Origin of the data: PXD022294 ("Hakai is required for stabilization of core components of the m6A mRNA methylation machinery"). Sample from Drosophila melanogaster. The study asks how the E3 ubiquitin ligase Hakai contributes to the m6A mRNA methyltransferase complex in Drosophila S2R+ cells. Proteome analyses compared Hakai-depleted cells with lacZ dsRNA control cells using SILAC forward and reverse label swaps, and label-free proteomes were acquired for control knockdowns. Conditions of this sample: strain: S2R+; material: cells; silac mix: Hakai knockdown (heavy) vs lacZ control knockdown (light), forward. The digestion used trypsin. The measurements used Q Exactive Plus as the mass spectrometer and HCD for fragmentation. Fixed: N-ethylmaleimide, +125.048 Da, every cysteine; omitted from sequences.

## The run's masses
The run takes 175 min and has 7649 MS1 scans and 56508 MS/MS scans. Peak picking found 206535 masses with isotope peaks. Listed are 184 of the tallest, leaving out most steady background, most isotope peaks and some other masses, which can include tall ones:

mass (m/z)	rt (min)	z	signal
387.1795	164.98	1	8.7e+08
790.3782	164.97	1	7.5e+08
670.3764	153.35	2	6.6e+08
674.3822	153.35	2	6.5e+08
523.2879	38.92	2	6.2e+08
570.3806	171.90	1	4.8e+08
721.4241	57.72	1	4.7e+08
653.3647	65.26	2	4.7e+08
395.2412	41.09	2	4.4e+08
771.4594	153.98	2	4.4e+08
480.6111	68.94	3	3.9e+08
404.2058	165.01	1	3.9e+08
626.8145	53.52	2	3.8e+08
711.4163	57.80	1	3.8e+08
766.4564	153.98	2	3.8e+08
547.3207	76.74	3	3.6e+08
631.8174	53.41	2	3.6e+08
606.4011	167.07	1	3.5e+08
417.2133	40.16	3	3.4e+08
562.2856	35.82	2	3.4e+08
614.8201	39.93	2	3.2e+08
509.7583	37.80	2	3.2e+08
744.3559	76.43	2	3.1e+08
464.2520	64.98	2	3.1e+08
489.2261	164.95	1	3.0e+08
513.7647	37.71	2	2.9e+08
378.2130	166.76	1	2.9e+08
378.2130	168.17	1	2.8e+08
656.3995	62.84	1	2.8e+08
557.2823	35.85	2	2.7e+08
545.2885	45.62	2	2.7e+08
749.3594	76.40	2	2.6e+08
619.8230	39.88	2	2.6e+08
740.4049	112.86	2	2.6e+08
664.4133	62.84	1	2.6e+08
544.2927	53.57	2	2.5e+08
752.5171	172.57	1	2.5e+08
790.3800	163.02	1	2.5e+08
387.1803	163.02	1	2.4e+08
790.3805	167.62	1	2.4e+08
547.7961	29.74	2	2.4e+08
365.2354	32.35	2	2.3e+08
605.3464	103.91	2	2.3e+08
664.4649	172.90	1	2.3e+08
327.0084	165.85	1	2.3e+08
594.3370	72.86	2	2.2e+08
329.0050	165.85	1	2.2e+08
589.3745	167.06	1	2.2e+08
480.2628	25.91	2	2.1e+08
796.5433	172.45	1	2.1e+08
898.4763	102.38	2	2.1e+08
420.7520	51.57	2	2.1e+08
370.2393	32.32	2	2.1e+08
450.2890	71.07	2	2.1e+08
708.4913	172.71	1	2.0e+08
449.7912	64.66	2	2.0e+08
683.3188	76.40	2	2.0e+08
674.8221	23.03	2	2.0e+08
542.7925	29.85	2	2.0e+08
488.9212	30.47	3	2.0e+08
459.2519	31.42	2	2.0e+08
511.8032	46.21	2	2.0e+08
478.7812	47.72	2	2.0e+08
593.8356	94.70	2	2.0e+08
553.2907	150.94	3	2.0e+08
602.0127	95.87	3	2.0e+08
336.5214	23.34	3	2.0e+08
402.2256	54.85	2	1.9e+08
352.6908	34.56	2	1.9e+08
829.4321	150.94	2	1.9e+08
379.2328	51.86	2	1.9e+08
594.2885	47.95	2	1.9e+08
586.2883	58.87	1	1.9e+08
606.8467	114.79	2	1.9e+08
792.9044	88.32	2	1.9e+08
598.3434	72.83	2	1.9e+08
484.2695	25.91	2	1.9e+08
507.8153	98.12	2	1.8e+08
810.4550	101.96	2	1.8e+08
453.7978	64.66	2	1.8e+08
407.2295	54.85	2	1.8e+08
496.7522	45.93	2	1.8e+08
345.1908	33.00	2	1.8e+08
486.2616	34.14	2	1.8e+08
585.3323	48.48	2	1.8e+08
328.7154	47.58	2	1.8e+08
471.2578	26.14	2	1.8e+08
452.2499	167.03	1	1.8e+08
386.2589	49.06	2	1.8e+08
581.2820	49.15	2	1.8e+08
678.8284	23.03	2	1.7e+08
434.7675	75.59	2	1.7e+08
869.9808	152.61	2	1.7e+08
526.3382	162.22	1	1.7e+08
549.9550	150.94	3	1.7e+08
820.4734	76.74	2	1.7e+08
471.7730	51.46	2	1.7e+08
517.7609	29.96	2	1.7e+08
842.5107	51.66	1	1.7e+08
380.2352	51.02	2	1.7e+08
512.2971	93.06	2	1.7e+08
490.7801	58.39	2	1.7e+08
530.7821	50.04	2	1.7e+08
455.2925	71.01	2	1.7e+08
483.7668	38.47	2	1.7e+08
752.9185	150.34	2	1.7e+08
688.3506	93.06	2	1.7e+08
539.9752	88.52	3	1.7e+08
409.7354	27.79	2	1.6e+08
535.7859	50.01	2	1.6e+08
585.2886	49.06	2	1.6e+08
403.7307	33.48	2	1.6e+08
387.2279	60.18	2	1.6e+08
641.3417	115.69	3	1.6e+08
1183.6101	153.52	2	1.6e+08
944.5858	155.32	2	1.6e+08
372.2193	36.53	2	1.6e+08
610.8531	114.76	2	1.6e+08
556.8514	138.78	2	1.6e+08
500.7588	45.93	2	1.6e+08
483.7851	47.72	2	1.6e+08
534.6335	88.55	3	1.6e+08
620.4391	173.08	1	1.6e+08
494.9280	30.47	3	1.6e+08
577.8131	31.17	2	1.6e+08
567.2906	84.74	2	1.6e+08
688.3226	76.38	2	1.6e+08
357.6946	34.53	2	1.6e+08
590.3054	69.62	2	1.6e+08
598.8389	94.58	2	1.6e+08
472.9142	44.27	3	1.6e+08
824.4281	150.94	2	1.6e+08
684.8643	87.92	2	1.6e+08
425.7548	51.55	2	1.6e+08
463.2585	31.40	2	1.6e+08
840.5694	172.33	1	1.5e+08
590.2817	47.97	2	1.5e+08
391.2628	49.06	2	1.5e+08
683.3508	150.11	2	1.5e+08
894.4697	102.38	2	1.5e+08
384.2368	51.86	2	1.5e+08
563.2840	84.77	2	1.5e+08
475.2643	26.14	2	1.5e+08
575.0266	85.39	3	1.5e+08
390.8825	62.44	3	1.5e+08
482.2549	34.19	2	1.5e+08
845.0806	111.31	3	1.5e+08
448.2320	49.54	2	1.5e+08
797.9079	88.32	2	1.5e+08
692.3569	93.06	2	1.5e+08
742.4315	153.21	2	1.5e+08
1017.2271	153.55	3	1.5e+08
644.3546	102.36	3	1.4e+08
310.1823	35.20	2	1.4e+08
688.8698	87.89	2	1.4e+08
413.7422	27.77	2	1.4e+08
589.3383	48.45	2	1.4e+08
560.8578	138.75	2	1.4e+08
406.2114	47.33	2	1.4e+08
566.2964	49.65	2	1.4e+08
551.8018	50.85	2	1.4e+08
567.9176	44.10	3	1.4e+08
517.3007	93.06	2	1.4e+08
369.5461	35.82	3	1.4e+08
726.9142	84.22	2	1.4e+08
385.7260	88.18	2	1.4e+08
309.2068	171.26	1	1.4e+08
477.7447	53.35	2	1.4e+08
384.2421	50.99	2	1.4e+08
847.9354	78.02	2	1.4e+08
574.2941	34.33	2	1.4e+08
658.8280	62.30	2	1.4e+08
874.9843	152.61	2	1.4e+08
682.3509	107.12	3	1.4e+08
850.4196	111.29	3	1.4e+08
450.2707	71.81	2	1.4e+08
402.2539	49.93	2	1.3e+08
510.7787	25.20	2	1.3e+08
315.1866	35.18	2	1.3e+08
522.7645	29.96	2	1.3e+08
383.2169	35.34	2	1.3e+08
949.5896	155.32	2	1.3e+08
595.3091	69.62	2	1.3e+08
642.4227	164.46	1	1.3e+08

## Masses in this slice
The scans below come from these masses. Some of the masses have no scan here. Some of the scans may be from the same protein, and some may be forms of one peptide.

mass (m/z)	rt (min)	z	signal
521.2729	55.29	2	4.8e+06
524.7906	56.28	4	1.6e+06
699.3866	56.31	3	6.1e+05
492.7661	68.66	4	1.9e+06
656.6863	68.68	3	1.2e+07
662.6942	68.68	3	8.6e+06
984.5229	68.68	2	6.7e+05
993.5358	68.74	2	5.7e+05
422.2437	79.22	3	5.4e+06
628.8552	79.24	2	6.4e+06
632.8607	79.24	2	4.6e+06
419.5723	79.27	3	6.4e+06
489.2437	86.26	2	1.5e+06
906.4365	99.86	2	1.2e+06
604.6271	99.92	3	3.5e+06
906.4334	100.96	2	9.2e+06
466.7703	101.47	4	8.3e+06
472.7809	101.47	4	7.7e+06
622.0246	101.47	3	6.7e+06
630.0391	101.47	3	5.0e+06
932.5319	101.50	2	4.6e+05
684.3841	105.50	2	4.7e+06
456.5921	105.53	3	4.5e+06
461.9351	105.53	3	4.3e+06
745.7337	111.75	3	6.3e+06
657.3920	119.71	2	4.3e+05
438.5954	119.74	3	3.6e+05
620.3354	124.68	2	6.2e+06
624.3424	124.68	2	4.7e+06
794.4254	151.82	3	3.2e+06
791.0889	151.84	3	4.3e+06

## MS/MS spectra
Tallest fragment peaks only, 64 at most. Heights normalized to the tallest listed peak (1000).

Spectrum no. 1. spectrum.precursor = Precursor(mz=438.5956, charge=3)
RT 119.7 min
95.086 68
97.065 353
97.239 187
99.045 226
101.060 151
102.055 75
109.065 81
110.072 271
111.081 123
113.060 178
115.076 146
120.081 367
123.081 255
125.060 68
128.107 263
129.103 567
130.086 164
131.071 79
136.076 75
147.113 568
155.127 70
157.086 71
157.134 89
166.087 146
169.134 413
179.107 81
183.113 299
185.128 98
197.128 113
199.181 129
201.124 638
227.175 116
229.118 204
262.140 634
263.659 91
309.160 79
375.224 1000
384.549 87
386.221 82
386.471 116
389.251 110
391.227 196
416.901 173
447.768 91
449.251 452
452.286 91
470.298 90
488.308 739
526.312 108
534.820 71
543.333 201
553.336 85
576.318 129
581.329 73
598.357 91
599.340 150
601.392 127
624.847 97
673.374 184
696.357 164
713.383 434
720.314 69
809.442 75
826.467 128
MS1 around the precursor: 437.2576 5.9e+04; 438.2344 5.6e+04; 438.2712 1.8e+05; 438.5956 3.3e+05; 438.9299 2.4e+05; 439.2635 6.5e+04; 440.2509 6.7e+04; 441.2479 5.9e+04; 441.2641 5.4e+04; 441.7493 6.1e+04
What each peak is: 147.113: y_1, 262.140: y_2, 375.224: y_3, 488.308: y_4, 601.392: y_5, 543.333: y_9(2+), 229.118: b_2, 470.298: b_4, 599.340: b_5, 713.383: b_6, 826.467: b_7, 129.103: y_1-H2O, 130.086: y_1-NH3, 534.820: y_9-NH3(2+), 452.286: b_4-H2O, 581.329: b_5-H2O, 696.357: b_6-NH3, 809.442: b_7-NH3, 201.124: a_2, 199.181: internal LL-CO, 227.175: internal LL, 102.055: imm. E
Peptide candidates:
* DLKLENLLLDK (0.99)
Protein: RAC serine/threonine-protein kinase (Akt, Q8INB9)

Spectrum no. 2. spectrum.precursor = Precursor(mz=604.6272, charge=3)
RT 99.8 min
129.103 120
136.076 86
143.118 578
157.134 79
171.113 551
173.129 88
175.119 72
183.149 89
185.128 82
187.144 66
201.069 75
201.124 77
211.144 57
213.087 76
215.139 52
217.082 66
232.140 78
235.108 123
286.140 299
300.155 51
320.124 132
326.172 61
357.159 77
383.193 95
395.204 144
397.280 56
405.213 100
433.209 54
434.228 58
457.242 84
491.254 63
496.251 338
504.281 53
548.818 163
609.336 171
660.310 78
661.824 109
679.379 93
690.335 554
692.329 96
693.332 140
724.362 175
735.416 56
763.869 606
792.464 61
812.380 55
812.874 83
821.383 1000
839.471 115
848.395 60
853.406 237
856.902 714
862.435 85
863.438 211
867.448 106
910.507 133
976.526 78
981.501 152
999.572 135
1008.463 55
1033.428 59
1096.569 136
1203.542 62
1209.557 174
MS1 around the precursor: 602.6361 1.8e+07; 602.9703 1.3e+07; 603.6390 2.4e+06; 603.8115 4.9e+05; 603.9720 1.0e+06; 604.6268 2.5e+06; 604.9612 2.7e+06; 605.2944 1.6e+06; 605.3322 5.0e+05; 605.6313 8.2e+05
What each peak is: 175.119: y_1, 232.140: y_2, 395.204: y_3, 496.251: y_4, 609.336: y_5, 724.362: y_6, 853.406: y_7, 981.501: y_8, 491.254: y_8(2+), 1209.557: y_9, 661.824: y_10(2+), 690.335: y_11(2+), 763.869: y_12(2+), 821.383: y_13(2+), 856.902: y_14(2+), 171.113: b_2, 286.140: b_3, 433.209: b_4, 1203.542: b_10, 812.380: y_13-H2O(2+), 812.874: y_13-NH3(2+), 848.395: y_14-NH3(2+), 143.118: a_2, 405.213: a_4, 187.144: internal IT-CO, 215.139: internal IT, 320.124: internal DFG, 357.159: internal CK, 136.076: imm. Y
Peptide candidates:
* VADFGLCKEDITYGR (0.99)
Protein: RAC serine/threonine-protein kinase (Akt, Q8INB9)

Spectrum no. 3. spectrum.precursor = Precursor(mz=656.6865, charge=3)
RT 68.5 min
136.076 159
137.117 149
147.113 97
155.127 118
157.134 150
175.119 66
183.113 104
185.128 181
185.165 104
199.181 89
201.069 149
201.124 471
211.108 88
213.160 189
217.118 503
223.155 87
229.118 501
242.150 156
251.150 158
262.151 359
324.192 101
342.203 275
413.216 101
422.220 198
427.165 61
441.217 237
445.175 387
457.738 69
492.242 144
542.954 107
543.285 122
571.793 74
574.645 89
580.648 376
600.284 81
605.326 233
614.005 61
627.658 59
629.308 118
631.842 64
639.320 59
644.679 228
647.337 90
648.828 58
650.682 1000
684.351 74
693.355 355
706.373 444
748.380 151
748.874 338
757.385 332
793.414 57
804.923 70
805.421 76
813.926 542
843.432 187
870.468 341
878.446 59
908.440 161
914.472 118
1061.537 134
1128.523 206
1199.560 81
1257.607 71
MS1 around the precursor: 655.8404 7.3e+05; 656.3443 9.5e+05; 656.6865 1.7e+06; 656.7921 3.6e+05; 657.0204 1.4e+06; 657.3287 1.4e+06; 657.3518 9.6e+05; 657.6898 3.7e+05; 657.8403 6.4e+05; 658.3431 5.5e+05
What each peak is: 175.119: y_1, 262.151: y_2, 492.242: y_4, 605.326: y_5, 706.373: y_6, 843.432: y_7, 422.220: y_7(2+), 914.472: y_8, 457.738: y_8(2+), 571.793: y_10(2+), 1257.607: y_11, 629.308: y_11(2+), 693.355: y_12(2+), 757.385: y_13(2+), 813.926: y_14(2+), 542.954: y_14(3+), 870.468: y_15(2+), 580.648: y_15(3+), 229.118: b_2, 342.203: b_3, 631.842: b_11(2+), 413.216: y_7-H2O(2+), 684.351: y_12-H2O(2+), 748.380: y_13-H2O(2+), 748.874: y_13-NH3(2+), 804.923: y_14-H2O(2+), 805.421: y_14-NH3(2+), 211.108: b_2-H2O, 324.192: b_3-H2O, 201.124: a_2, 650.682: precursor-H2O(3+), 185.165: internal VI-CO, 213.160: internal VI, 242.150: internal IQ, 543.285: y_14(3+) 13C
Peptide candidates:
* EVIIQKDEVAHTLTESR (0.99)
Protein: RAC serine/threonine-protein kinase (Akt, Q8INB9)

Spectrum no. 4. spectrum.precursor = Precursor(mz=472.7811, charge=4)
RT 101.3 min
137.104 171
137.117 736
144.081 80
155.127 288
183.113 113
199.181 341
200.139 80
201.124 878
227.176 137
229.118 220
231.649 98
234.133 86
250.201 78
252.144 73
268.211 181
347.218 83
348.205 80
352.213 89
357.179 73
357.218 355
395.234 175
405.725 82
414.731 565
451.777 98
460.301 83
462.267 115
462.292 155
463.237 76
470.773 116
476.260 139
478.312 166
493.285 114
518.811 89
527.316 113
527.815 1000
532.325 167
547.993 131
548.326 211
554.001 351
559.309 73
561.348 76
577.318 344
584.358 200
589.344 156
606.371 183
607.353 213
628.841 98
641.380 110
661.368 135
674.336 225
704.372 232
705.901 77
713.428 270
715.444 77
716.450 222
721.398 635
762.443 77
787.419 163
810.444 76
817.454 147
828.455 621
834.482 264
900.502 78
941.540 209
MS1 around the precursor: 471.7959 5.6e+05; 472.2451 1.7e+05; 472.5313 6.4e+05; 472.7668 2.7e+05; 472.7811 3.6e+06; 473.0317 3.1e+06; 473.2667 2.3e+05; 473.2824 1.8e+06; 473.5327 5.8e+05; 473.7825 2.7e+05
What each peak is: 155.127: y_1, 268.211: y_2, 462.292: y_4, 231.649: y_4(2+), 577.318: y_5, 713.428: y_6, 357.218: y_6(2+), 828.455: y_7, 414.731: y_7(2+), 941.540: y_8, 527.815: y_9(2+), 352.213: y_9(3+), 584.358: y_10(2+), 641.380: y_11(2+), 705.901: y_12(2+), 762.443: y_13(2+), 554.001: y_14(3+), 229.118: b_2, 478.312: b_4, 607.353: b_5, 721.398: b_6, 834.482: b_7, 137.117: y_1-H2O, 250.201: y_2-H2O, 559.309: y_5-H2O, 810.444: y_7-H2O, 405.725: y_7-H2O(2+), 462.267: y_8-H2O(2+), 518.811: y_9-H2O(2+), 347.218: b_3-H2O, 348.205: b_3-NH3, 460.301: b_4-H2O, 589.344: b_5-H2O, 704.372: b_6-NH3, 817.454: b_7-NH3, 201.124: a_2, 199.181: internal LL-CO, 227.176: internal LL, 252.144: internal DK[+8.0142], 357.179: internal LEN, 493.285: internal K[+8.0142]LEN
Peptide candidates:
* DLK[+8.0142]LENLLLDK[+8.0142]DGHIK[+8.0142] (0.99)
Protein: RAC serine/threonine-protein kinase (Akt, Q8INB9)

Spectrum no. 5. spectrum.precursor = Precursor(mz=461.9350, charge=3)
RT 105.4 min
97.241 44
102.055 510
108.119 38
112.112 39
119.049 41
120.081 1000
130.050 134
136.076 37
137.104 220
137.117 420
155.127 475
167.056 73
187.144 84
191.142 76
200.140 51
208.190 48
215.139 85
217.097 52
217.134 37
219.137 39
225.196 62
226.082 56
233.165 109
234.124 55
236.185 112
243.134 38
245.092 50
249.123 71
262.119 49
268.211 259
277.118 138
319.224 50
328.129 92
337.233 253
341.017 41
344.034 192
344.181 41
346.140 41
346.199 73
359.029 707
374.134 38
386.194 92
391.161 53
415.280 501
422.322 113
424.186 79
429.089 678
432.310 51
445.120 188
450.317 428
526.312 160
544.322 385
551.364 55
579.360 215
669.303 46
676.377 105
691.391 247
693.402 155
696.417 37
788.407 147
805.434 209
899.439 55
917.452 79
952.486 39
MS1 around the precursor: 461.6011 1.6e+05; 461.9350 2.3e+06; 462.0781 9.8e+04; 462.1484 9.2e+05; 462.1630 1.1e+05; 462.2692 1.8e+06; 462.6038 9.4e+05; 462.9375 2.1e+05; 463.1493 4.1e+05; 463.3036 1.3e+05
What each peak is: 155.127: y_1, 268.211: y_2, 415.280: y_3, 544.322: y_4, 691.391: y_5, 346.199: y_5(2+), 805.434: y_6, 236.185: b_2, 337.233: b_3, 450.317: b_4, 579.360: b_5, 693.402: b_6, 137.117: y_1-H2O, 526.312: y_4-H2O, 788.407: y_6-NH3, 917.452: y_7-NH3, 319.224: b_3-H2O, 432.310: b_4-H2O, 676.377: b_6-NH3, 952.486: b_8-NH3, 208.190: a_2, 422.322: a_4, 551.364: a_5, 187.144: internal TL-CO, 215.139: internal TL, 234.124: internal NF-CO, 243.134: internal LE, 249.123: internal FE-CO, 262.119: internal NF, 277.118: internal FE, 344.181: internal TLE, 391.161: internal ENF, 424.186: internal FEF, 102.055: imm. E, 120.081: imm. F
Peptide candidates:
* K[+8.0142]VTLENFEFLK[+8.0142] (0.99)
Protein: RAC serine/threonine-protein kinase (Akt, Q8INB9)

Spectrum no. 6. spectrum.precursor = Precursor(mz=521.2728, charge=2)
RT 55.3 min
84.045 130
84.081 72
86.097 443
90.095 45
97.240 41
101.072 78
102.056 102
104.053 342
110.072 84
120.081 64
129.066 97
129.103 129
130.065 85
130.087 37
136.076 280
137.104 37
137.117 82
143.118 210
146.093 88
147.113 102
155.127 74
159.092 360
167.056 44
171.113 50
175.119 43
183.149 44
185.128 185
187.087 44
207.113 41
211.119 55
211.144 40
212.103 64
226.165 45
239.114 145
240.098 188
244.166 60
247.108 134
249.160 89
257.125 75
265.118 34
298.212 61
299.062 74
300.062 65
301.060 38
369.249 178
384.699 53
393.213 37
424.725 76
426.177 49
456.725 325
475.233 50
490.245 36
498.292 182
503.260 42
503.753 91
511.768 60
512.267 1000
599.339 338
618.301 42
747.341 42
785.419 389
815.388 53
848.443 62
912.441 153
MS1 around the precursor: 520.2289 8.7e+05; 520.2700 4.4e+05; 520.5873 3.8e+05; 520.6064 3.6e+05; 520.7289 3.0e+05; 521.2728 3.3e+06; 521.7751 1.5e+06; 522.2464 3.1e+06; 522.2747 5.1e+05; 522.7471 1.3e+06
What each peak is: 185.128: y_1, 298.212: y_2, 369.249: y_3, 498.292: y_4, 599.339: y_5, 785.419: y_6, 393.213: y_6(2+), 257.125: b_2, 384.699: y_6-NH3(2+), 239.114: b_2-H2O, 240.098: b_2-NH3, 426.177: b_3-NH3, 101.072: a_1, 512.267: precursor-H2O(2+), 84.045: imm. E-H2O, 86.097: imm. L/I, 102.056: imm. E, 159.092: imm. W
Peptide candidates:
* QQWTEAIR[+10.0083] (0.99)
Protein: RAC serine/threonine-protein kinase (Akt, Q8INB9)

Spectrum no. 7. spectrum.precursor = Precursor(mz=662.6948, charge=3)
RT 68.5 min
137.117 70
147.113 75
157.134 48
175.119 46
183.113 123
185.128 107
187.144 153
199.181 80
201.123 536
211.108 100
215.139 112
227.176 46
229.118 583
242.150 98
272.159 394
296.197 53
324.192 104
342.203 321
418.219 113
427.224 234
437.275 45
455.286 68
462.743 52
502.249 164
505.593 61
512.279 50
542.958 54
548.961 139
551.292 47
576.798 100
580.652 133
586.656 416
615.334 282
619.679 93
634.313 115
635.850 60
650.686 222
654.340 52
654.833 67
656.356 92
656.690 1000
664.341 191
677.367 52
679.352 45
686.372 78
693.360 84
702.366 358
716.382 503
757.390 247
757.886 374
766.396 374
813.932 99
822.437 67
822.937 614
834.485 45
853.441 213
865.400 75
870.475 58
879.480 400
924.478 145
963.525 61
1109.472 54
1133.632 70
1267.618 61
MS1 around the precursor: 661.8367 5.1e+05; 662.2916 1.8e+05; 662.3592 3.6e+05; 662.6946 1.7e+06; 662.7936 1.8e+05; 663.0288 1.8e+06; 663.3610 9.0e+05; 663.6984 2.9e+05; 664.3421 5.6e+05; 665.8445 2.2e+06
Relative to scan 3, the neutral mass is about 18.02 Da heavier. The peaks in common include scan 3's b_2 and b_3. Moved by the same mass, divided by the ion's charge: that scan's y_12(2+) to 702.366, y_13(2+) to 766.396, y_14(2+) to 822.937, y_14(3+) to 548.961, y_15(2+) to 879.480.
What each peak is: 185.128: y_1, 272.159: y_2, 502.249: y_4, 615.334: y_5, 716.382: y_6, 853.441: y_7, 427.224: y_7(2+), 924.478: y_8, 462.743: y_8(2+), 512.279: y_9(2+), 576.798: y_10(2+), 1267.618: y_11, 634.313: y_11(2+), 702.366: y_12(2+), 766.396: y_13(2+), 822.937: y_14(2+), 548.961: y_14(3+), 879.480: y_15(2+), 586.656: y_15(3+), 619.679: y_16(3+), 229.118: b_2, 342.203: b_3, 455.286: b_4, 834.485: b_7, 963.525: b_8, 1133.632: b_10, 635.850: b_11(2+), 686.372: b_12(2+), 418.219: y_7-H2O(2+), 693.360: y_12-H2O(2+), 757.390: y_13-H2O(2+), 757.886: y_13-NH3(2+), 813.932: y_14-H2O(2+), 870.475: y_15-H2O(2+), 211.108: b_2-H2O, 324.192: b_3-H2O, 437.275: b_4-H2O, 677.367: b_12-H2O(2+), 201.123: a_2, 656.690: precursor-H2O(3+), 187.144: internal TL-CO, 199.181: internal II-CO, 215.139: internal TL, 227.176: internal II, 242.150: internal IQ
Peptide candidates:
* EVIIQK[+8.0142]DEVAHTLTESR[+10.0083] (0.99)
Protein: RAC serine/threonine-protein kinase (Akt, Q8INB9)

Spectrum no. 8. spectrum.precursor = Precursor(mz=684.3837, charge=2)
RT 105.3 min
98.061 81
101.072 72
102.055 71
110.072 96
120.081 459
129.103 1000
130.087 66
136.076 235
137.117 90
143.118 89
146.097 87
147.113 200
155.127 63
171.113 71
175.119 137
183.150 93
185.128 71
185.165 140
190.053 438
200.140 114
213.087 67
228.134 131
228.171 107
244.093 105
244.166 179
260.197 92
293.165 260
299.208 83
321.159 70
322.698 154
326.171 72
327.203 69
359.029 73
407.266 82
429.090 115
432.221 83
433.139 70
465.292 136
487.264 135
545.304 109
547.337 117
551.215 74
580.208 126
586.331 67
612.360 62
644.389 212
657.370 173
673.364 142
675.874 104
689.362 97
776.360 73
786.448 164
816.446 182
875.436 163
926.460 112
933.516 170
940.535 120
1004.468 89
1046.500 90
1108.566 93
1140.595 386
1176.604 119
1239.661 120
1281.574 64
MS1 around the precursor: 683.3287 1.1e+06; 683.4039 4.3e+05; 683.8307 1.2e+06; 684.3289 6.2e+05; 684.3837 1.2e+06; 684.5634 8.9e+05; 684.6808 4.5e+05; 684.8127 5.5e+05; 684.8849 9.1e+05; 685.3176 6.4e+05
What each peak is: 147.113: y_1, 260.197: y_2, 407.266: y_3, 926.460: y_7, 1140.595: y_9, 1239.661: y_10, 228.171: b_2, 1108.566: b_9, 129.103: y_1-H2O, 130.087: y_1-NH3, 675.874: precursor-NH3(2+), 102.055: imm. E, 120.081: imm. F
Peptide candidates:
* KVTLENFEFLK (0.99)
Protein: RAC serine/threonine-protein kinase (Akt, Q8INB9)

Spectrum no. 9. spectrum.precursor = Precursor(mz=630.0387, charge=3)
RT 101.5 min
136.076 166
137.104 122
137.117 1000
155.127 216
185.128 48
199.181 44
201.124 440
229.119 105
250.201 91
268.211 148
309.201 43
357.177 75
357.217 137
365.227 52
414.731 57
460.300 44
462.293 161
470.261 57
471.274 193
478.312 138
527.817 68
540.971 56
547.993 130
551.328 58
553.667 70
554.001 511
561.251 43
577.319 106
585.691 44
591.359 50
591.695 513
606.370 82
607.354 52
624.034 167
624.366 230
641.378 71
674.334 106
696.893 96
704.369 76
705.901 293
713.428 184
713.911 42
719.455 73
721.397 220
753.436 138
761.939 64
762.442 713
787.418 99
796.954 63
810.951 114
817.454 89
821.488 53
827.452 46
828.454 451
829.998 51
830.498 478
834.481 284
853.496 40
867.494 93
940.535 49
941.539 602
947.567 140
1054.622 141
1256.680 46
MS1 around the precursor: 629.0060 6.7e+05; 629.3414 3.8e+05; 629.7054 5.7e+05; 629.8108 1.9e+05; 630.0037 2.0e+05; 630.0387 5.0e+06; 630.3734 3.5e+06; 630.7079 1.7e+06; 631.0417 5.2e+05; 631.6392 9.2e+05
The same neutral mass as scan 4, in a different charge state and at about the same time. Recurring here: that scan's y_7, y_7(2+), y_8, y_9(2+), y_11(2+), y_12(2+), y_13(2+) and y_14(3+).
What each peak is: 155.127: y_1, 268.211: y_2, 462.293: y_4, 577.319: y_5, 713.428: y_6, 357.217: y_6(2+), 828.454: y_7, 414.731: y_7(2+), 941.539: y_8, 471.274: y_8(2+), 1054.622: y_9, 527.817: y_9(2+), 641.378: y_11(2+), 705.901: y_12(2+), 762.442: y_13(2+), 830.498: y_14(2+), 554.001: y_14(3+), 591.695: y_15(3+), 229.119: b_2, 365.227: b_3, 478.312: b_4, 607.354: b_5, 721.397: b_6, 834.481: b_7, 947.567: b_8, 713.911: b_12(2+), 810.951: b_14(2+), 867.494: b_15(2+), 137.117: y_1-H2O, 250.201: y_2-H2O, 696.893: y_12-H2O(2+), 753.436: y_13-H2O(2+), 821.488: y_14-H2O(2+), 460.300: b_4-H2O, 704.369: b_6-NH3, 817.454: b_7-NH3, 201.124: a_2, 624.034: precursor-H2O(3+), 624.366: precursor-NH3(3+), 357.177: internal LEN, 470.261: internal LENL
Peptide candidates:
* DLK[+8.0142]LENLLLDK[+8.0142]DGHIK[+8.0142] (0.99)
Protein: RAC serine/threonine-protein kinase (Akt, Q8INB9)

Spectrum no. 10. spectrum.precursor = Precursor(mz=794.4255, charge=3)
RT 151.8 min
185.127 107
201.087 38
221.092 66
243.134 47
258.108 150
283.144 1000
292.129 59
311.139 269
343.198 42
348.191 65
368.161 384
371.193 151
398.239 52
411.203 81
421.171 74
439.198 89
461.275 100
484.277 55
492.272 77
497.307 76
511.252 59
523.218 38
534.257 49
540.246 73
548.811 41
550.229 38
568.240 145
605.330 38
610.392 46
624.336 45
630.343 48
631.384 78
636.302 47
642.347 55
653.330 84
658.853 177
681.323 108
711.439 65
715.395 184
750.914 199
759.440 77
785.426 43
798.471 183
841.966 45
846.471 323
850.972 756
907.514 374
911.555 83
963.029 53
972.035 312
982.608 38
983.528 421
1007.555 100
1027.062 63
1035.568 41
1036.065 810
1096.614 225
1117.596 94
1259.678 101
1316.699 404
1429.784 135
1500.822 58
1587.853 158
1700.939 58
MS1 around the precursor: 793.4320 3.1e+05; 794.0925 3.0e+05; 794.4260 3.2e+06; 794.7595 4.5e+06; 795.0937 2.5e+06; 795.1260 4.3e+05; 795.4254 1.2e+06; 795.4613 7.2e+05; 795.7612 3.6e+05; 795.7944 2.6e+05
What each peak is: 185.127: y_1, 348.191: y_2, 461.275: y_3, 631.384: y_5, 759.440: y_6, 846.471: y_7, 983.528: y_8, 492.272: y_8(2+), 1096.614: y_9, 548.811: y_9(2+), 1259.678: y_10, 630.343: y_10(2+), 1316.699: y_11, 658.853: y_11(2+), 1429.784: y_12, 715.395: y_12(2+), 1500.822: y_13, 750.914: y_13(2+), 1587.853: y_14, 1700.939: y_15, 850.972: y_15(2+), 907.514: y_16(2+), 972.035: y_17(2+), 1007.555: y_18(2+), 1036.065: y_19(2+), 1117.596: y_20(2+), 311.139: b_2, 368.161: b_3, 439.198: b_4, 568.240: b_5, 681.323: b_6, 785.426: y_14-H2O(2+), 841.966: y_15-H2O(2+), 963.029: y_17-H2O(2+), 1027.062: y_19-H2O(2+), 550.229: b_5-H2O, 283.144: a_2, 411.203: a_4, 540.246: a_5, 653.330: a_6, 201.087: internal AE, 221.092: internal YG, 243.134: internal EI, 258.108: internal GAE, 292.129: internal YGA, 371.193: internal GAEI, 421.171: internal YGAE
Peptide candidates:
* FYGAEIISALGYLHSQGIIYR[+10.0083] (0.99)
Protein: RAC serine/threonine-protein kinase (Akt, Q8INB9)

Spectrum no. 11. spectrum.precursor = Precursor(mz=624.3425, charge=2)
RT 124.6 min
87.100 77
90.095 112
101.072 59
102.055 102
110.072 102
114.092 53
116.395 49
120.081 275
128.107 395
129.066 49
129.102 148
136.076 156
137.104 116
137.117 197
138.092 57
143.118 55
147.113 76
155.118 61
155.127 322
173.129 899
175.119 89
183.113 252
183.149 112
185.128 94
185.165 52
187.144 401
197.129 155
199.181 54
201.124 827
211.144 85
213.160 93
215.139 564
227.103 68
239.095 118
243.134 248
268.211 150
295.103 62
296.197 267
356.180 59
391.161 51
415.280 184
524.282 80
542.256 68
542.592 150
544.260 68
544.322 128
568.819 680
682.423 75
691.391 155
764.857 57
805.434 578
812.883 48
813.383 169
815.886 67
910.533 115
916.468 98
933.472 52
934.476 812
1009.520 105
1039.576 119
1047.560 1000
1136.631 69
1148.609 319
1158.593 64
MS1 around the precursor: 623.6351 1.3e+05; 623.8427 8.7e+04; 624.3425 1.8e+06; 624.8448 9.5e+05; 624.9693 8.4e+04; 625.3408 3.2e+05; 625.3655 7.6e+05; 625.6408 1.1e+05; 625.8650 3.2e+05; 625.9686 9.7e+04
Against scan 5, this peptide measures about 136.11 Da lighter. Recurring here: scan 5's y_1, y_2, y_3, y_4, y_5 and y_6. Moved by the same mass: that scan's b_3 to 201.124 (b_2 here).
What each peak is: 155.127: y_1, 268.211: y_2, 415.280: y_3, 544.322: y_4, 691.391: y_5, 805.434: y_6, 934.476: y_7, 1047.560: y_8, 524.282: y_8(2+), 1148.609: y_9, 201.124: b_2, 137.117: y_1-H2O, 916.468: y_7-H2O, 183.113: b_2-H2O, 296.197: b_3-H2O, 173.129: a_2, 187.144: internal TL-CO, 197.129: internal TL-H2O, 215.139: internal TL, 243.134: internal LE, 391.161: internal ENF, 102.055: imm. E, 120.081: imm. F
Peptide candidates:
* VTLENFEFLK[+8.0142] (0.99)
Protein: RAC serine/threonine-protein kinase (Akt, Q8INB9)

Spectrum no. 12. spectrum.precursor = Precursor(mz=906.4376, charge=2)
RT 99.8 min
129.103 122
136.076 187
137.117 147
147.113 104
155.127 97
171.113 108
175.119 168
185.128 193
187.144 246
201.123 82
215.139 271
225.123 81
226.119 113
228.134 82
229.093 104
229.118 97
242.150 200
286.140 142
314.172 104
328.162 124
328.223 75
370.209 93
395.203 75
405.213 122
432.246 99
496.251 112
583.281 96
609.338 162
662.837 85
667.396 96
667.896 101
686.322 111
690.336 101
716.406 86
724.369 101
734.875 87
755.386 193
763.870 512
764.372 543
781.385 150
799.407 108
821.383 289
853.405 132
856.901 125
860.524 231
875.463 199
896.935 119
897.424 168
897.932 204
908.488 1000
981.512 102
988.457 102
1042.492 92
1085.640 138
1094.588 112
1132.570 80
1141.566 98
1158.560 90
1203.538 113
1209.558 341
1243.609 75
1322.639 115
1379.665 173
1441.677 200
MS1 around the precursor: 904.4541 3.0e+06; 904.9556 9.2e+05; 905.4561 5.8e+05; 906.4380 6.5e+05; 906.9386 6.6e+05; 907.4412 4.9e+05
Same neutral mass as scan 2, in a different charge state and at about the same time. Recurring here: that scan's y_5, y_6, y_7, y_9, y_11(2+), y_12(2+), y_13(2+) and y_14(2+).
What each peak is: 175.119: y_1, 395.203: y_3, 496.251: y_4, 609.338: y_5, 724.369: y_6, 853.405: y_7, 1209.558: y_9, 1322.639: y_10, 1379.665: y_11, 690.336: y_11(2+), 763.870: y_12(2+), 821.383: y_13(2+), 856.901: y_14(2+), 171.113: b_2, 286.140: b_3, 1203.538: b_10, 897.424: precursor-H2O(2+), 136.076: imm. Y, 764.372: y_12(2+) 13C, 897.932: precursor-H2O(2+) 13C
Peptide candidates:
* VADFGLCKEDITYGR (0.99)
Protein: RAC serine/threonine-protein kinase (Akt, Q8INB9)

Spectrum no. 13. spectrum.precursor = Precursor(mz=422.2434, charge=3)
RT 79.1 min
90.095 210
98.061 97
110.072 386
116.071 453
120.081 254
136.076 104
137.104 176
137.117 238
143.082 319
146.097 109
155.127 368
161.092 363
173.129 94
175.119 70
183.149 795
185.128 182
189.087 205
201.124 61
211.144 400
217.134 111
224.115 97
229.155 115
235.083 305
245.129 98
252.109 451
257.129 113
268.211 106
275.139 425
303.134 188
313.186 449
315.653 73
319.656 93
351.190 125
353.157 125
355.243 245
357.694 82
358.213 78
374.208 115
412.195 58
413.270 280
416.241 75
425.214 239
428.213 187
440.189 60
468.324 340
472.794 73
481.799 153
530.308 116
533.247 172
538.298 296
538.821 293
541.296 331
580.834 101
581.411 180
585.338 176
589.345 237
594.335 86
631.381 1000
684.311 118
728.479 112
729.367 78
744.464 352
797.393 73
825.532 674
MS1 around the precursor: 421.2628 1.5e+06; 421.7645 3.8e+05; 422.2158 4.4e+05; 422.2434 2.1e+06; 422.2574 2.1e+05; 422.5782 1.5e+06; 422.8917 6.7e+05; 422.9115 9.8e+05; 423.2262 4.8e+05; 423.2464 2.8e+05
What each peak is: 155.127: y_1, 268.211: y_2, 355.243: y_3, 468.324: y_4, 581.411: y_5, 728.479: y_6, 825.532: y_7, 413.270: y_7(2+), 481.799: y_8(2+), 538.821: y_9(2+), 589.345: y_10(2+), 189.087: b_2, 303.134: b_3, 440.189: b_4, 684.311: b_6, 797.393: b_7, 137.117: y_1-H2O, 472.794: y_8-H2O(2+), 530.308: y_9-NH3(2+), 580.834: y_10-NH3(2+), 161.092: a_2, 412.195: a_4, 416.241: precursor-H2O(3+), 353.157: internal TNH, 358.213: internal PFL, 110.072: imm. H, 120.081: imm. F
Peptide candidates:
* STNHPFLISLK[+8.0142] (0.99)
Protein: RAC serine/threonine-protein kinase (Akt, Q8INB9)

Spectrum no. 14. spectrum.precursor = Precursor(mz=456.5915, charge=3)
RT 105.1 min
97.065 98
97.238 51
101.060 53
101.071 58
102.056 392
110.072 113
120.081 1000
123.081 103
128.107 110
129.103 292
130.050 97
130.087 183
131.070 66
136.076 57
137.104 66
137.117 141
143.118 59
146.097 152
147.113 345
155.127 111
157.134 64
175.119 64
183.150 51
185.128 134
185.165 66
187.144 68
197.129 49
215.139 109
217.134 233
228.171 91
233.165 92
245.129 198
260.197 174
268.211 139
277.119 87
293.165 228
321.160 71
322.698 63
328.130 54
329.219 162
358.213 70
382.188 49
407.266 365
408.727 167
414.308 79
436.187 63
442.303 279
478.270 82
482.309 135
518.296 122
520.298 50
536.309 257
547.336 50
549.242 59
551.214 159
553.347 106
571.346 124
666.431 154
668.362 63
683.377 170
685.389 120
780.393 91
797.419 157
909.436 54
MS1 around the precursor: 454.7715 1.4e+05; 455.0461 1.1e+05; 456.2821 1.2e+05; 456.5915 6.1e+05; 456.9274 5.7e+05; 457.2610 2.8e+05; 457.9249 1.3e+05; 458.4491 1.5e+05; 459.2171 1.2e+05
The same neutral mass as scan 8, at another charge and at about the same time. Shared peaks include scan 8's b_2, y_1, y_2 and y_3.
What each peak is: 147.113: y_1, 260.197: y_2, 407.266: y_3, 536.309: y_4, 683.377: y_5, 797.419: y_6, 228.171: b_2, 329.219: b_3, 442.303: b_4, 571.346: b_5, 685.389: b_6, 129.103: y_1-H2O, 130.087: y_1-NH3, 518.296: y_4-H2O, 780.393: y_6-NH3, 909.436: y_7-NH3, 668.362: b_6-NH3, 414.308: a_4, 187.144: internal TL-CO, 197.129: internal TL-H2O, 215.139: internal TL, 277.119: internal FE, 102.056: imm. E, 120.081: imm. F
Peptide candidates:
* KVTLENFEFLK (0.99)
Protein: RAC serine/threonine-protein kinase (Akt, Q8INB9)

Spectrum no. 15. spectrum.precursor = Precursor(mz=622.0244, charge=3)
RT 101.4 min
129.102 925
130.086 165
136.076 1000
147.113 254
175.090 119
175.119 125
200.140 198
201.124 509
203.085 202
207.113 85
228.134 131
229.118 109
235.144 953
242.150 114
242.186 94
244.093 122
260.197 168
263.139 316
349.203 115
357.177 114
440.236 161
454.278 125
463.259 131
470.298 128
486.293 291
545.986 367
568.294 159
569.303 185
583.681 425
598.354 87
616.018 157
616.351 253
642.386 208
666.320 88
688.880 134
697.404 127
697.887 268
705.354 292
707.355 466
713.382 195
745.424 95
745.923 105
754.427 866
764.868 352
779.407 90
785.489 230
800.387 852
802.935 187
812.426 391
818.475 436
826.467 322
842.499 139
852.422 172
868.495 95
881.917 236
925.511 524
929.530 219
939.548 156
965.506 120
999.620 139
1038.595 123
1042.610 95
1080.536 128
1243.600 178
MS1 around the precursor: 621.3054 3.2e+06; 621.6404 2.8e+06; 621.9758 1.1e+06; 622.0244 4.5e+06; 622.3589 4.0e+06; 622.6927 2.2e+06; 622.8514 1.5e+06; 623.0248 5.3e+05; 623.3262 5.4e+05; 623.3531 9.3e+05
Against scan 9, this peptide measures about 24.04 Da lighter. The peaks in common include that scan's b_2. Shifted by that mass, divided by the ion's charge: that scan's y_14(2+) to 818.475, y_14(3+) to 545.986, y_15(3+) to 583.681.
What each peak is: 147.113: y_1, 260.197: y_2, 454.278: y_4, 569.303: y_5, 697.404: y_6, 349.203: y_6(2+), 812.426: y_7, 925.511: y_8, 463.259: y_8(2+), 1038.595: y_9, 697.887: y_12(2+), 754.427: y_13(2+), 818.475: y_14(2+), 545.986: y_14(3+), 583.681: y_15(3+), 229.118: b_2, 470.298: b_4, 713.382: b_6, 826.467: b_7, 939.548: b_8, 802.935: b_14(2+), 129.102: y_1-H2O, 130.086: y_1-NH3, 242.186: y_2-H2O, 688.880: y_12-H2O(2+), 745.424: y_13-H2O(2+), 201.124: a_2, 616.018: precursor-H2O(3+), 616.351: precursor-NH3(3+), 357.177: internal LEN, 745.923: y_13-H2O(2+) 13C
Peptide candidates:
* DLKLENLLLDKDGHIK (0.99)
Protein: RAC serine/threonine-protein kinase (Akt, Q8INB9)
Probably co-isolated: VYADGIYDLFHQGHAR, 3+, precursor 621.31. Ions: 175.119: y_1, 263.139: b_2, 440.236: y_4, 568.294: y_5, 705.354: y_6, 852.422: y_7, 965.506: y_8, 1080.536: y_9, 1243.600: y_10

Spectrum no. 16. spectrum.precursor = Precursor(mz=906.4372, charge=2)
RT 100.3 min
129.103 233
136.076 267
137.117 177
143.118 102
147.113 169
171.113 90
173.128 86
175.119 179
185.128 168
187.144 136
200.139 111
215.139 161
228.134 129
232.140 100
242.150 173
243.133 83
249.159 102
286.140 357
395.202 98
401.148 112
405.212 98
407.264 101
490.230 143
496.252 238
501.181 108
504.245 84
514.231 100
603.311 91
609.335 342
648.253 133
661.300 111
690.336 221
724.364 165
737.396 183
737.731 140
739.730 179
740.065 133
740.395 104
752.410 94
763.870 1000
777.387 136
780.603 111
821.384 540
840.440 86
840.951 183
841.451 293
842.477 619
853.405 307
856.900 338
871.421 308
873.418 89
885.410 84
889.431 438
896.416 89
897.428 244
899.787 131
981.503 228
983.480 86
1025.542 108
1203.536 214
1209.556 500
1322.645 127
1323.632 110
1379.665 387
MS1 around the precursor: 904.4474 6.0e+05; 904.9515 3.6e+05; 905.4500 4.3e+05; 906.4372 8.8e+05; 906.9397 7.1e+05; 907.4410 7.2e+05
Same neutral mass as scan 2, at another charge and at about the same time. The peaks in common include that scan's y_6, y_7, y_8, y_9, y_11(2+), y_12(2+), y_13(2+) and y_14(2+).
What each peak is: 175.119: y_1, 232.140: y_2, 395.202: y_3, 496.252: y_4, 609.335: y_5, 724.364: y_6, 853.405: y_7, 981.503: y_8, 1209.556: y_9, 1322.645: y_10, 1379.665: y_11, 690.336: y_11(2+), 763.870: y_12(2+), 821.384: y_13(2+), 856.900: y_14(2+), 171.113: b_2, 286.140: b_3, 490.230: b_5, 603.311: b_6, 1203.536: b_10, 143.118: a_2, 897.428: precursor-H2O(2+), 187.144: internal IT-CO, 215.139: internal IT, 136.076: imm. Y
Peptide candidates:
* VADFGLCKEDITYGR (0.99)
Protein: RAC serine/threonine-protein kinase (Akt, Q8INB9)

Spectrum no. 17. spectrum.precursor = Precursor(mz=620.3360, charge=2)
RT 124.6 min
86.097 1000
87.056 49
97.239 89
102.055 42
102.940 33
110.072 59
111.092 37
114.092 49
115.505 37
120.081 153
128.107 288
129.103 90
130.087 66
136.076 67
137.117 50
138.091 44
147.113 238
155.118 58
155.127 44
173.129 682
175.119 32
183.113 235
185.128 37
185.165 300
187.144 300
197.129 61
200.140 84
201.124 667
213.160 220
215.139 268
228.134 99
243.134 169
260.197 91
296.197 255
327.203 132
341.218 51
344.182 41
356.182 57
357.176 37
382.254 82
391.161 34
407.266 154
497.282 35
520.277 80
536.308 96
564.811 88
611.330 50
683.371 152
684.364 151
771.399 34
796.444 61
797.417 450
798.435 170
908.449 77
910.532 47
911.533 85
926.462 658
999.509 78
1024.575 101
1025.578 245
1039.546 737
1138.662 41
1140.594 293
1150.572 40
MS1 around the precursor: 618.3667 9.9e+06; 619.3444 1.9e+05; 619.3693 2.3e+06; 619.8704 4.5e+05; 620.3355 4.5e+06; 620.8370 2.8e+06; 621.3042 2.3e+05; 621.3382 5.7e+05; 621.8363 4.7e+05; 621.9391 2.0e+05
Relative to scan 11, the neutral mass is about 8.01 Da lighter. The peaks in common include that scan's b_2. Moved by the same mass: that scan's y_1 to 147.113, y_2 to 260.197, y_3 to 407.266, y_4 to 536.308, y_5 to 683.371.
What each peak is: 147.113: y_1, 260.197: y_2, 407.266: y_3, 536.308: y_4, 683.371: y_5, 797.417: y_6, 926.462: y_7, 1039.546: y_8, 520.277: y_8(2+), 1140.594: y_9, 201.124: b_2, 129.103: y_1-H2O, 130.087: y_1-NH3, 908.449: y_7-H2O, 183.113: b_2-H2O, 296.197: b_3-H2O, 173.129: a_2, 611.330: precursor-H2O(2+), 187.144: internal TL-CO, 197.129: internal TL-H2O, 215.139: internal TL, 243.134: internal LE, 344.182: internal TLE, 357.176: internal LEN, 391.161: internal ENF, 86.097: imm. L/I, 87.056: imm. N, 102.055: imm. E, 120.081: imm. F
Peptide candidates:
* VTLENFEFLK (0.99)
Protein: RAC serine/threonine-protein kinase (Akt, Q8INB9)

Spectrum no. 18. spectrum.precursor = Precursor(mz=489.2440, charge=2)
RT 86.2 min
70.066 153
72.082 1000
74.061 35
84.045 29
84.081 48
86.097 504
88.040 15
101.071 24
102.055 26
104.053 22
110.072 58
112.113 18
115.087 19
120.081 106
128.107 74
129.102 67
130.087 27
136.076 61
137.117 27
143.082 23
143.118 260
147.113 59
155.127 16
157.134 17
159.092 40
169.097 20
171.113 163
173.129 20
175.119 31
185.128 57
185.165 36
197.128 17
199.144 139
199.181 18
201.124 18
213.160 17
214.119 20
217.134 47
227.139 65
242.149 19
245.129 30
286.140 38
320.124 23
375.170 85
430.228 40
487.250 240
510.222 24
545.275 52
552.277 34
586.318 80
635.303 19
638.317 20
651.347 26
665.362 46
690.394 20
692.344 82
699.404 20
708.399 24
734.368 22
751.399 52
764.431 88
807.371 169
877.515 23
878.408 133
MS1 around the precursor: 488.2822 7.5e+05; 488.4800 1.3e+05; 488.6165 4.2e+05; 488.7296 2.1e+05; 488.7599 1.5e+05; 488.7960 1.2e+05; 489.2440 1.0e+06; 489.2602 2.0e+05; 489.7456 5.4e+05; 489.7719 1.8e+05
Compared with scan 2, this peptide measures about 834.39 Da lighter. Shared peaks include that scan's b_2 and b_3. Shifted by that mass: scan 2's y_8 to 147.113 (y_1 here), y_9 to 375.170 (y_2 here).
What each peak is: 147.113: y_1, 375.170: y_2, 545.275: y_4, 692.344: y_5, 807.371: y_6, 878.408: y_7, 171.113: b_2, 286.140: b_3, 129.102: y_1-H2O, 130.087: y_1-NH3, 143.118: a_2, 320.124: internal DFG, 72.082: imm. V, 84.081: imm. K-NH3, 86.097: imm. L/I, 88.040: imm. D, 120.081: imm. F
Peptide candidates:
* VADFGLCK (0.99)
Protein: RAC serine/threonine-protein kinase (Akt, Q8INB9)

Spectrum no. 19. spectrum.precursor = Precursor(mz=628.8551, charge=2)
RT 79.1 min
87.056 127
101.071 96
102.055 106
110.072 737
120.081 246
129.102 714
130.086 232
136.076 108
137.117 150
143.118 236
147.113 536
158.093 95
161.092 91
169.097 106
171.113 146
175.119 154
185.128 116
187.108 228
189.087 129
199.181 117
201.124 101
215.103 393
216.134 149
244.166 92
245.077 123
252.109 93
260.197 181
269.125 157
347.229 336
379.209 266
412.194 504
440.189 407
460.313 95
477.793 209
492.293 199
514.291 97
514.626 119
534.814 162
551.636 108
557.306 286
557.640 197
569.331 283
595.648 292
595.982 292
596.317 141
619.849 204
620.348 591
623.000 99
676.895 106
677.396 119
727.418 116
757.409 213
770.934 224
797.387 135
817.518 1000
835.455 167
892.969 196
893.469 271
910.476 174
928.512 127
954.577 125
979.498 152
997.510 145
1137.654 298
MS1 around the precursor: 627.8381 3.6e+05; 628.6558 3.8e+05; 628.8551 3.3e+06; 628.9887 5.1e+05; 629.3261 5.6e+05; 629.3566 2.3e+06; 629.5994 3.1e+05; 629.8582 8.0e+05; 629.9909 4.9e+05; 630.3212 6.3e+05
Against scan 13, this peptide measures about 8.01 Da lighter. Shared peaks include scan 13's b_2, b_4 and b_7. Moved by the same mass: scan 13's y_1 to 147.113, y_2 to 260.197, y_3 to 347.229, y_4 to 460.313, y_7 to 817.518.
What each peak is: 147.113: y_1, 260.197: y_2, 347.229: y_3, 460.313: y_4, 817.518: y_7, 954.577: y_8, 477.793: y_8(2+), 534.814: y_9(2+), 189.087: b_2, 440.189: b_4, 269.125: b_5(2+), 797.387: b_7, 910.476: b_8, 997.510: b_9, 129.102: y_1-H2O, 130.086: y_1-NH3, 979.498: b_9-H2O, 161.092: a_2, 412.194: a_4, 619.849: precursor-H2O(2+), 201.124: internal IS, 252.109: internal NH, 87.056: imm. N, 110.072: imm. H, 120.081: imm. F
Peptide candidates:
* STNHPFLISLK (0.99)
Protein: RAC serine/threonine-protein kinase (Akt, Q8INB9)

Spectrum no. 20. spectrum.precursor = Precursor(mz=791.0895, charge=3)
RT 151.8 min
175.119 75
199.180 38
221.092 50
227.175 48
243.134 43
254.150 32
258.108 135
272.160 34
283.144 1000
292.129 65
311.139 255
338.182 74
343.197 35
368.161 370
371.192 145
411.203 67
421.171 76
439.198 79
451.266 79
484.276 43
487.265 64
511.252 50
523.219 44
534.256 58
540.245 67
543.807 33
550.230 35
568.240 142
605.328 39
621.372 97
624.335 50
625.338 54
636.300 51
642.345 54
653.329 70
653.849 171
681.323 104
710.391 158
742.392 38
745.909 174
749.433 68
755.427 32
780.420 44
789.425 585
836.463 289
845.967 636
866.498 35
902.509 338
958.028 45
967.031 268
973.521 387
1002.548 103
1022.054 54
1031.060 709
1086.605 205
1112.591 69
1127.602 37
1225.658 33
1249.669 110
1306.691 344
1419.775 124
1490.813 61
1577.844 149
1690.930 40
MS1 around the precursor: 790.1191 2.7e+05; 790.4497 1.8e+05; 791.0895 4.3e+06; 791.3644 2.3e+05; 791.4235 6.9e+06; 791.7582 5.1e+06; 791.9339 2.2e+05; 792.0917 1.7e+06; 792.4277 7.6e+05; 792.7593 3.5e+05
Relative to scan 10, the neutral mass is about 10.01 Da lighter. The peaks in common include that scan's b_2, b_3, b_4, b_5 and b_6. Moved by the same mass: that scan's y_1 to 175.119, y_2 to 338.182, y_3 to 451.266, y_5 to 621.372, y_6 to 749.433.
What each peak is: 175.119: y_1, 338.182: y_2, 451.266: y_3, 621.372: y_5, 749.433: y_6, 836.463: y_7, 973.521: y_8, 487.265: y_8(2+), 1086.605: y_9, 543.807: y_9(2+), 1249.669: y_10, 625.338: y_10(2+), 1306.691: y_11, 653.849: y_11(2+), 1419.775: y_12, 710.391: y_12(2+), 1490.813: y_13, 745.909: y_13(2+), 1577.844: y_14, 789.425: y_14(2+), 1690.930: y_15, 845.967: y_15(2+), 902.509: y_16(2+), 967.031: y_17(2+), 1002.548: y_18(2+), 1031.060: y_19(2+), 1112.591: y_20(2+), 311.139: b_2, 368.161: b_3, 439.198: b_4, 568.240: b_5, 681.323: b_6, 780.420: y_14-H2O(2+), 958.028: y_17-H2O(2+), 1022.054: y_19-H2O(2+), 550.230: b_5-H2O, 283.144: a_2, 411.203: a_4, 540.245: a_5, 653.329: a_6, 199.180: internal II-CO, 221.092: internal YG, 227.175: internal II, 243.134: internal EI, 254.150: internal ISA-H2O, 258.108: internal GAE, 272.160: internal ISA, 292.129: internal YGA, 371.192: internal GAEI, 421.171: internal YGAE
Peptide candidates:
* FYGAEIISALGYLHSQGIIYR (0.99)
Protein: RAC serine/threonine-protein kinase (Akt, Q8INB9)

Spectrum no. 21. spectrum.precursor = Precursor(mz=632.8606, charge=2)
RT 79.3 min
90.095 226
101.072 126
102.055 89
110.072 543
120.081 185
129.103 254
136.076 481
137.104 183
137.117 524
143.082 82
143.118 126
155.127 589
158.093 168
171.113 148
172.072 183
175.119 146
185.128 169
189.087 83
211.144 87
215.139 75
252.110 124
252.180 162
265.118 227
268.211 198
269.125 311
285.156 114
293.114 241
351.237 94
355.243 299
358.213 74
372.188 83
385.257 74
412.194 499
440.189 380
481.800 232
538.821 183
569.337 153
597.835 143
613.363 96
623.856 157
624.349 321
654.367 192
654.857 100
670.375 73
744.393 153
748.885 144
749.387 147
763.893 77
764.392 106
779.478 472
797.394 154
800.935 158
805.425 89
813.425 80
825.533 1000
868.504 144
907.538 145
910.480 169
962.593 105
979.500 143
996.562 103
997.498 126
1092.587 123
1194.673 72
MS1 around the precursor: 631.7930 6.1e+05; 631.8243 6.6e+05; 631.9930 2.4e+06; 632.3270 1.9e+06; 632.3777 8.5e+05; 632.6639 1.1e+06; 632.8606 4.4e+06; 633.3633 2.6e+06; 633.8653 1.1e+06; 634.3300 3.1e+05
The same neutral mass as scan 13, in a different charge state and at about the same time. Recurring here: that scan's b_4, b_7, y_1, y_2, y_3, y_7, y_8(2+) and y_9(2+).
What each peak is: 155.127: y_1, 268.211: y_2, 355.243: y_3, 825.533: y_7, 962.593: y_8, 481.800: y_8(2+), 538.821: y_9(2+), 189.087: b_2, 440.189: b_4, 269.125: b_5(2+), 797.394: b_7, 910.480: b_8, 137.117: y_1-H2O, 979.500: b_9-H2O, 1092.587: b_10-H2O, 412.194: a_4, 623.856: precursor-H2O(2+), 624.349: precursor-NH3(2+), 252.110: internal NH, 358.213: internal PFL, 110.072: imm. H, 120.081: imm. F
Peptide candidates:
* STNHPFLISLK[+8.0142] (0.99)
Protein: RAC serine/threonine-protein kinase (Akt, Q8INB9)

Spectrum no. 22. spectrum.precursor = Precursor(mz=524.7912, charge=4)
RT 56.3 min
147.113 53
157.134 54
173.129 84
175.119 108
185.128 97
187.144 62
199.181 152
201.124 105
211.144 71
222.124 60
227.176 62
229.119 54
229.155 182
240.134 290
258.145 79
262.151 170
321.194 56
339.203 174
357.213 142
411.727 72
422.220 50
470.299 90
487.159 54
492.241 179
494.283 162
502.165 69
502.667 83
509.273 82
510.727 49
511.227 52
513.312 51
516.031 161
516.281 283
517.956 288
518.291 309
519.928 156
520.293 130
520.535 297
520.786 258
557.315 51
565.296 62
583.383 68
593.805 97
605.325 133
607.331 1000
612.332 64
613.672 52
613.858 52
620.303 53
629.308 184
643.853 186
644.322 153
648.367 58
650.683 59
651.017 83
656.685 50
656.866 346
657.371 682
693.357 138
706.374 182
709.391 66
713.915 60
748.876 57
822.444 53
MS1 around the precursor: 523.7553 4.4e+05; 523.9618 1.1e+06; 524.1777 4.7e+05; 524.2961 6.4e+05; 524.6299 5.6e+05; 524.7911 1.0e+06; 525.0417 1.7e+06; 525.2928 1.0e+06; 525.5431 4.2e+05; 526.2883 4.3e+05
Against scan 3, the neutral mass is about 128.10 Da heavier. The peaks in common include that scan's y_1, y_2, y_4, y_5, y_6, y_7(2+), y_11(2+) and y_12(2+). Moved by the same mass: that scan's b_2 to 357.213 (b_3 here), b_3 to 470.299 (b_4 here).
What each peak is: 175.119: y_1, 262.151: y_2, 492.241: y_4, 605.325: y_5, 706.374: y_6, 422.220: y_7(2+), 629.308: y_11(2+), 693.357: y_12(2+), 613.672: y_16(3+), 656.685: y_17(3+), 258.145: b_2, 357.213: b_3, 470.299: b_4, 583.383: b_5, 612.332: b_16(3+), 620.303: y_11-H2O(2+), 748.876: y_13-NH3(2+), 240.134: b_2-H2O, 339.203: b_3-H2O, 520.535: precursor-NH3(4+), 520.786: precursor-NH3(4+) 13C
Peptide candidates:
* KEVIIQKDEVAHTLTESR (0.99)
Protein: RAC serine/threonine-protein kinase (Akt, Q8INB9)

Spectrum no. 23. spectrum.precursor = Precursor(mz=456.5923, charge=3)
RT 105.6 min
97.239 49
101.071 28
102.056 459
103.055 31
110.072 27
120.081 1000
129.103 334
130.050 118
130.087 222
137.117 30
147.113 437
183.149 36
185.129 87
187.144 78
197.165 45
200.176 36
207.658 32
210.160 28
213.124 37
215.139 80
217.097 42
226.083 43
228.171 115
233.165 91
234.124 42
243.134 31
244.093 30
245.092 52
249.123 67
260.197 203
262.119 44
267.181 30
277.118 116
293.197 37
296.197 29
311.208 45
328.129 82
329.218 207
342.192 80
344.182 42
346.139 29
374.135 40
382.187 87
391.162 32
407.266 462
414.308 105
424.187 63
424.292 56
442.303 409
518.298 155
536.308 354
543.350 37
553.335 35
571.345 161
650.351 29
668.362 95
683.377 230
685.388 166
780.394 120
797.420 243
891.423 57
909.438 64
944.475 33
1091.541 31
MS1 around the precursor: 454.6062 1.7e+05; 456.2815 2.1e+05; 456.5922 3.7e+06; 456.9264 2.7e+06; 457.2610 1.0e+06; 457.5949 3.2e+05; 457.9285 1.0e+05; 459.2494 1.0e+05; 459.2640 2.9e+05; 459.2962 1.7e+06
The same neutral mass as scan 8, at another charge and at about the same time. Shared peaks include that scan's b_2, y_1, y_2 and y_3.
What each peak is: 147.113: y_1, 260.197: y_2, 407.266: y_3, 536.308: y_4, 683.377: y_5, 342.192: y_5(2+), 797.420: y_6, 228.171: b_2, 329.218: b_3, 442.303: b_4, 571.345: b_5, 685.388: b_6, 129.103: y_1-H2O, 130.087: y_1-NH3, 518.298: y_4-H2O, 780.394: y_6-NH3, 909.438: y_7-NH3, 210.160: b_2-H2O, 311.208: b_3-H2O, 424.292: b_4-H2O, 553.335: b_5-H2O, 668.362: b_6-NH3, 944.475: b_8-NH3, 1091.541: b_9-NH3, 200.176: a_2, 414.308: a_4, 543.350: a_5, 187.144: internal TL-CO, 215.139: internal TL, 226.083: internal EN-H2O, 234.124: internal NF-CO, 243.134: internal LE, 244.093: internal EN, 249.123: internal FE-CO, 262.119: internal NF, 277.118: internal FE, 344.182: internal TLE, 391.162: internal ENF, 424.187: internal FEF, 102.056: imm. E, 120.081: imm. F
Peptide candidates:
* KVTLENFEFLK (0.99)
Protein: RAC serine/threonine-protein kinase (Akt, Q8INB9)

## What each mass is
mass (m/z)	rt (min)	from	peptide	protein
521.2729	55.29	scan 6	QQWTEAIR[+10.0083]	Akt
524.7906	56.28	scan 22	KEVIIQKDEVAHTLTESR	Akt
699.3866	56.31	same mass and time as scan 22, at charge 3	KEVIIQKDEVAHTLTESR	Akt
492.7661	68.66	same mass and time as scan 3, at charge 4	EVIIQKDEVAHTLTESR	Akt
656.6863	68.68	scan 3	EVIIQKDEVAHTLTESR	Akt
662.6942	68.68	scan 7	EVIIQK[+8.0142]DEVAHTLTESR[+10.0083]	Akt
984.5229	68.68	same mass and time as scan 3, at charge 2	EVIIQKDEVAHTLTESR	Akt
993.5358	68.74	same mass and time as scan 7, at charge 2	EVIIQK[+8.0142]DEVAHTLTESR[+10.0083]	Akt
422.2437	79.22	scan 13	STNHPFLISLK[+8.0142]	Akt
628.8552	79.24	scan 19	STNHPFLISLK	Akt
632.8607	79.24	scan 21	STNHPFLISLK[+8.0142]	Akt
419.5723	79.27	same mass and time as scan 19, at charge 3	STNHPFLISLK	Akt
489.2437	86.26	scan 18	VADFGLCK	Akt
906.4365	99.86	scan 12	VADFGLCKEDITYGR	Akt
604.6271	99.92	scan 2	VADFGLCKEDITYGR	Akt
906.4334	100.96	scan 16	VADFGLCKEDITYGR	Akt
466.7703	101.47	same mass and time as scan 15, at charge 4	DLKLENLLLDKDGHIK	Akt
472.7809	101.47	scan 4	DLK[+8.0142]LENLLLDK[+8.0142]DGHIK[+8.0142]	Akt
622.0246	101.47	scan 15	DLKLENLLLDKDGHIK	Akt
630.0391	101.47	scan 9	DLK[+8.0142]LENLLLDK[+8.0142]DGHIK[+8.0142]	Akt
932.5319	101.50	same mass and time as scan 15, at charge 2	DLKLENLLLDKDGHIK	Akt
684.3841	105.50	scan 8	KVTLENFEFLK	Akt
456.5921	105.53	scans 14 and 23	KVTLENFEFLK	Akt
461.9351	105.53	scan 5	K[+8.0142]VTLENFEFLK[+8.0142]	Akt
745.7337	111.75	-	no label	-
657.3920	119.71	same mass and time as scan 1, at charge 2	DLKLENLLLDK	Akt
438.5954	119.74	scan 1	DLKLENLLLDK	Akt
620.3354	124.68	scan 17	VTLENFEFLK	Akt
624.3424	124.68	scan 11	VTLENFEFLK[+8.0142]	Akt
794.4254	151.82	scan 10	FYGAEIISALGYLHSQGIIYR[+10.0083]	Akt
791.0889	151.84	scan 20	FYGAEIISALGYLHSQGIIYR	Akt

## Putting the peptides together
- Scans 1, 2, 3, 4, 5, 6, 7, 8, 9, 10, 11, 12, 13, 14, 15, 16, 17, 18, 19, 20, 21, 22 and 23: 11 peptides of RAC serine/threonine-protein kinase (Akt, Q8INB9). These scans cover residues 200-207, 260-270, 299-316, 320-330 and 368-419 of its 611 residues.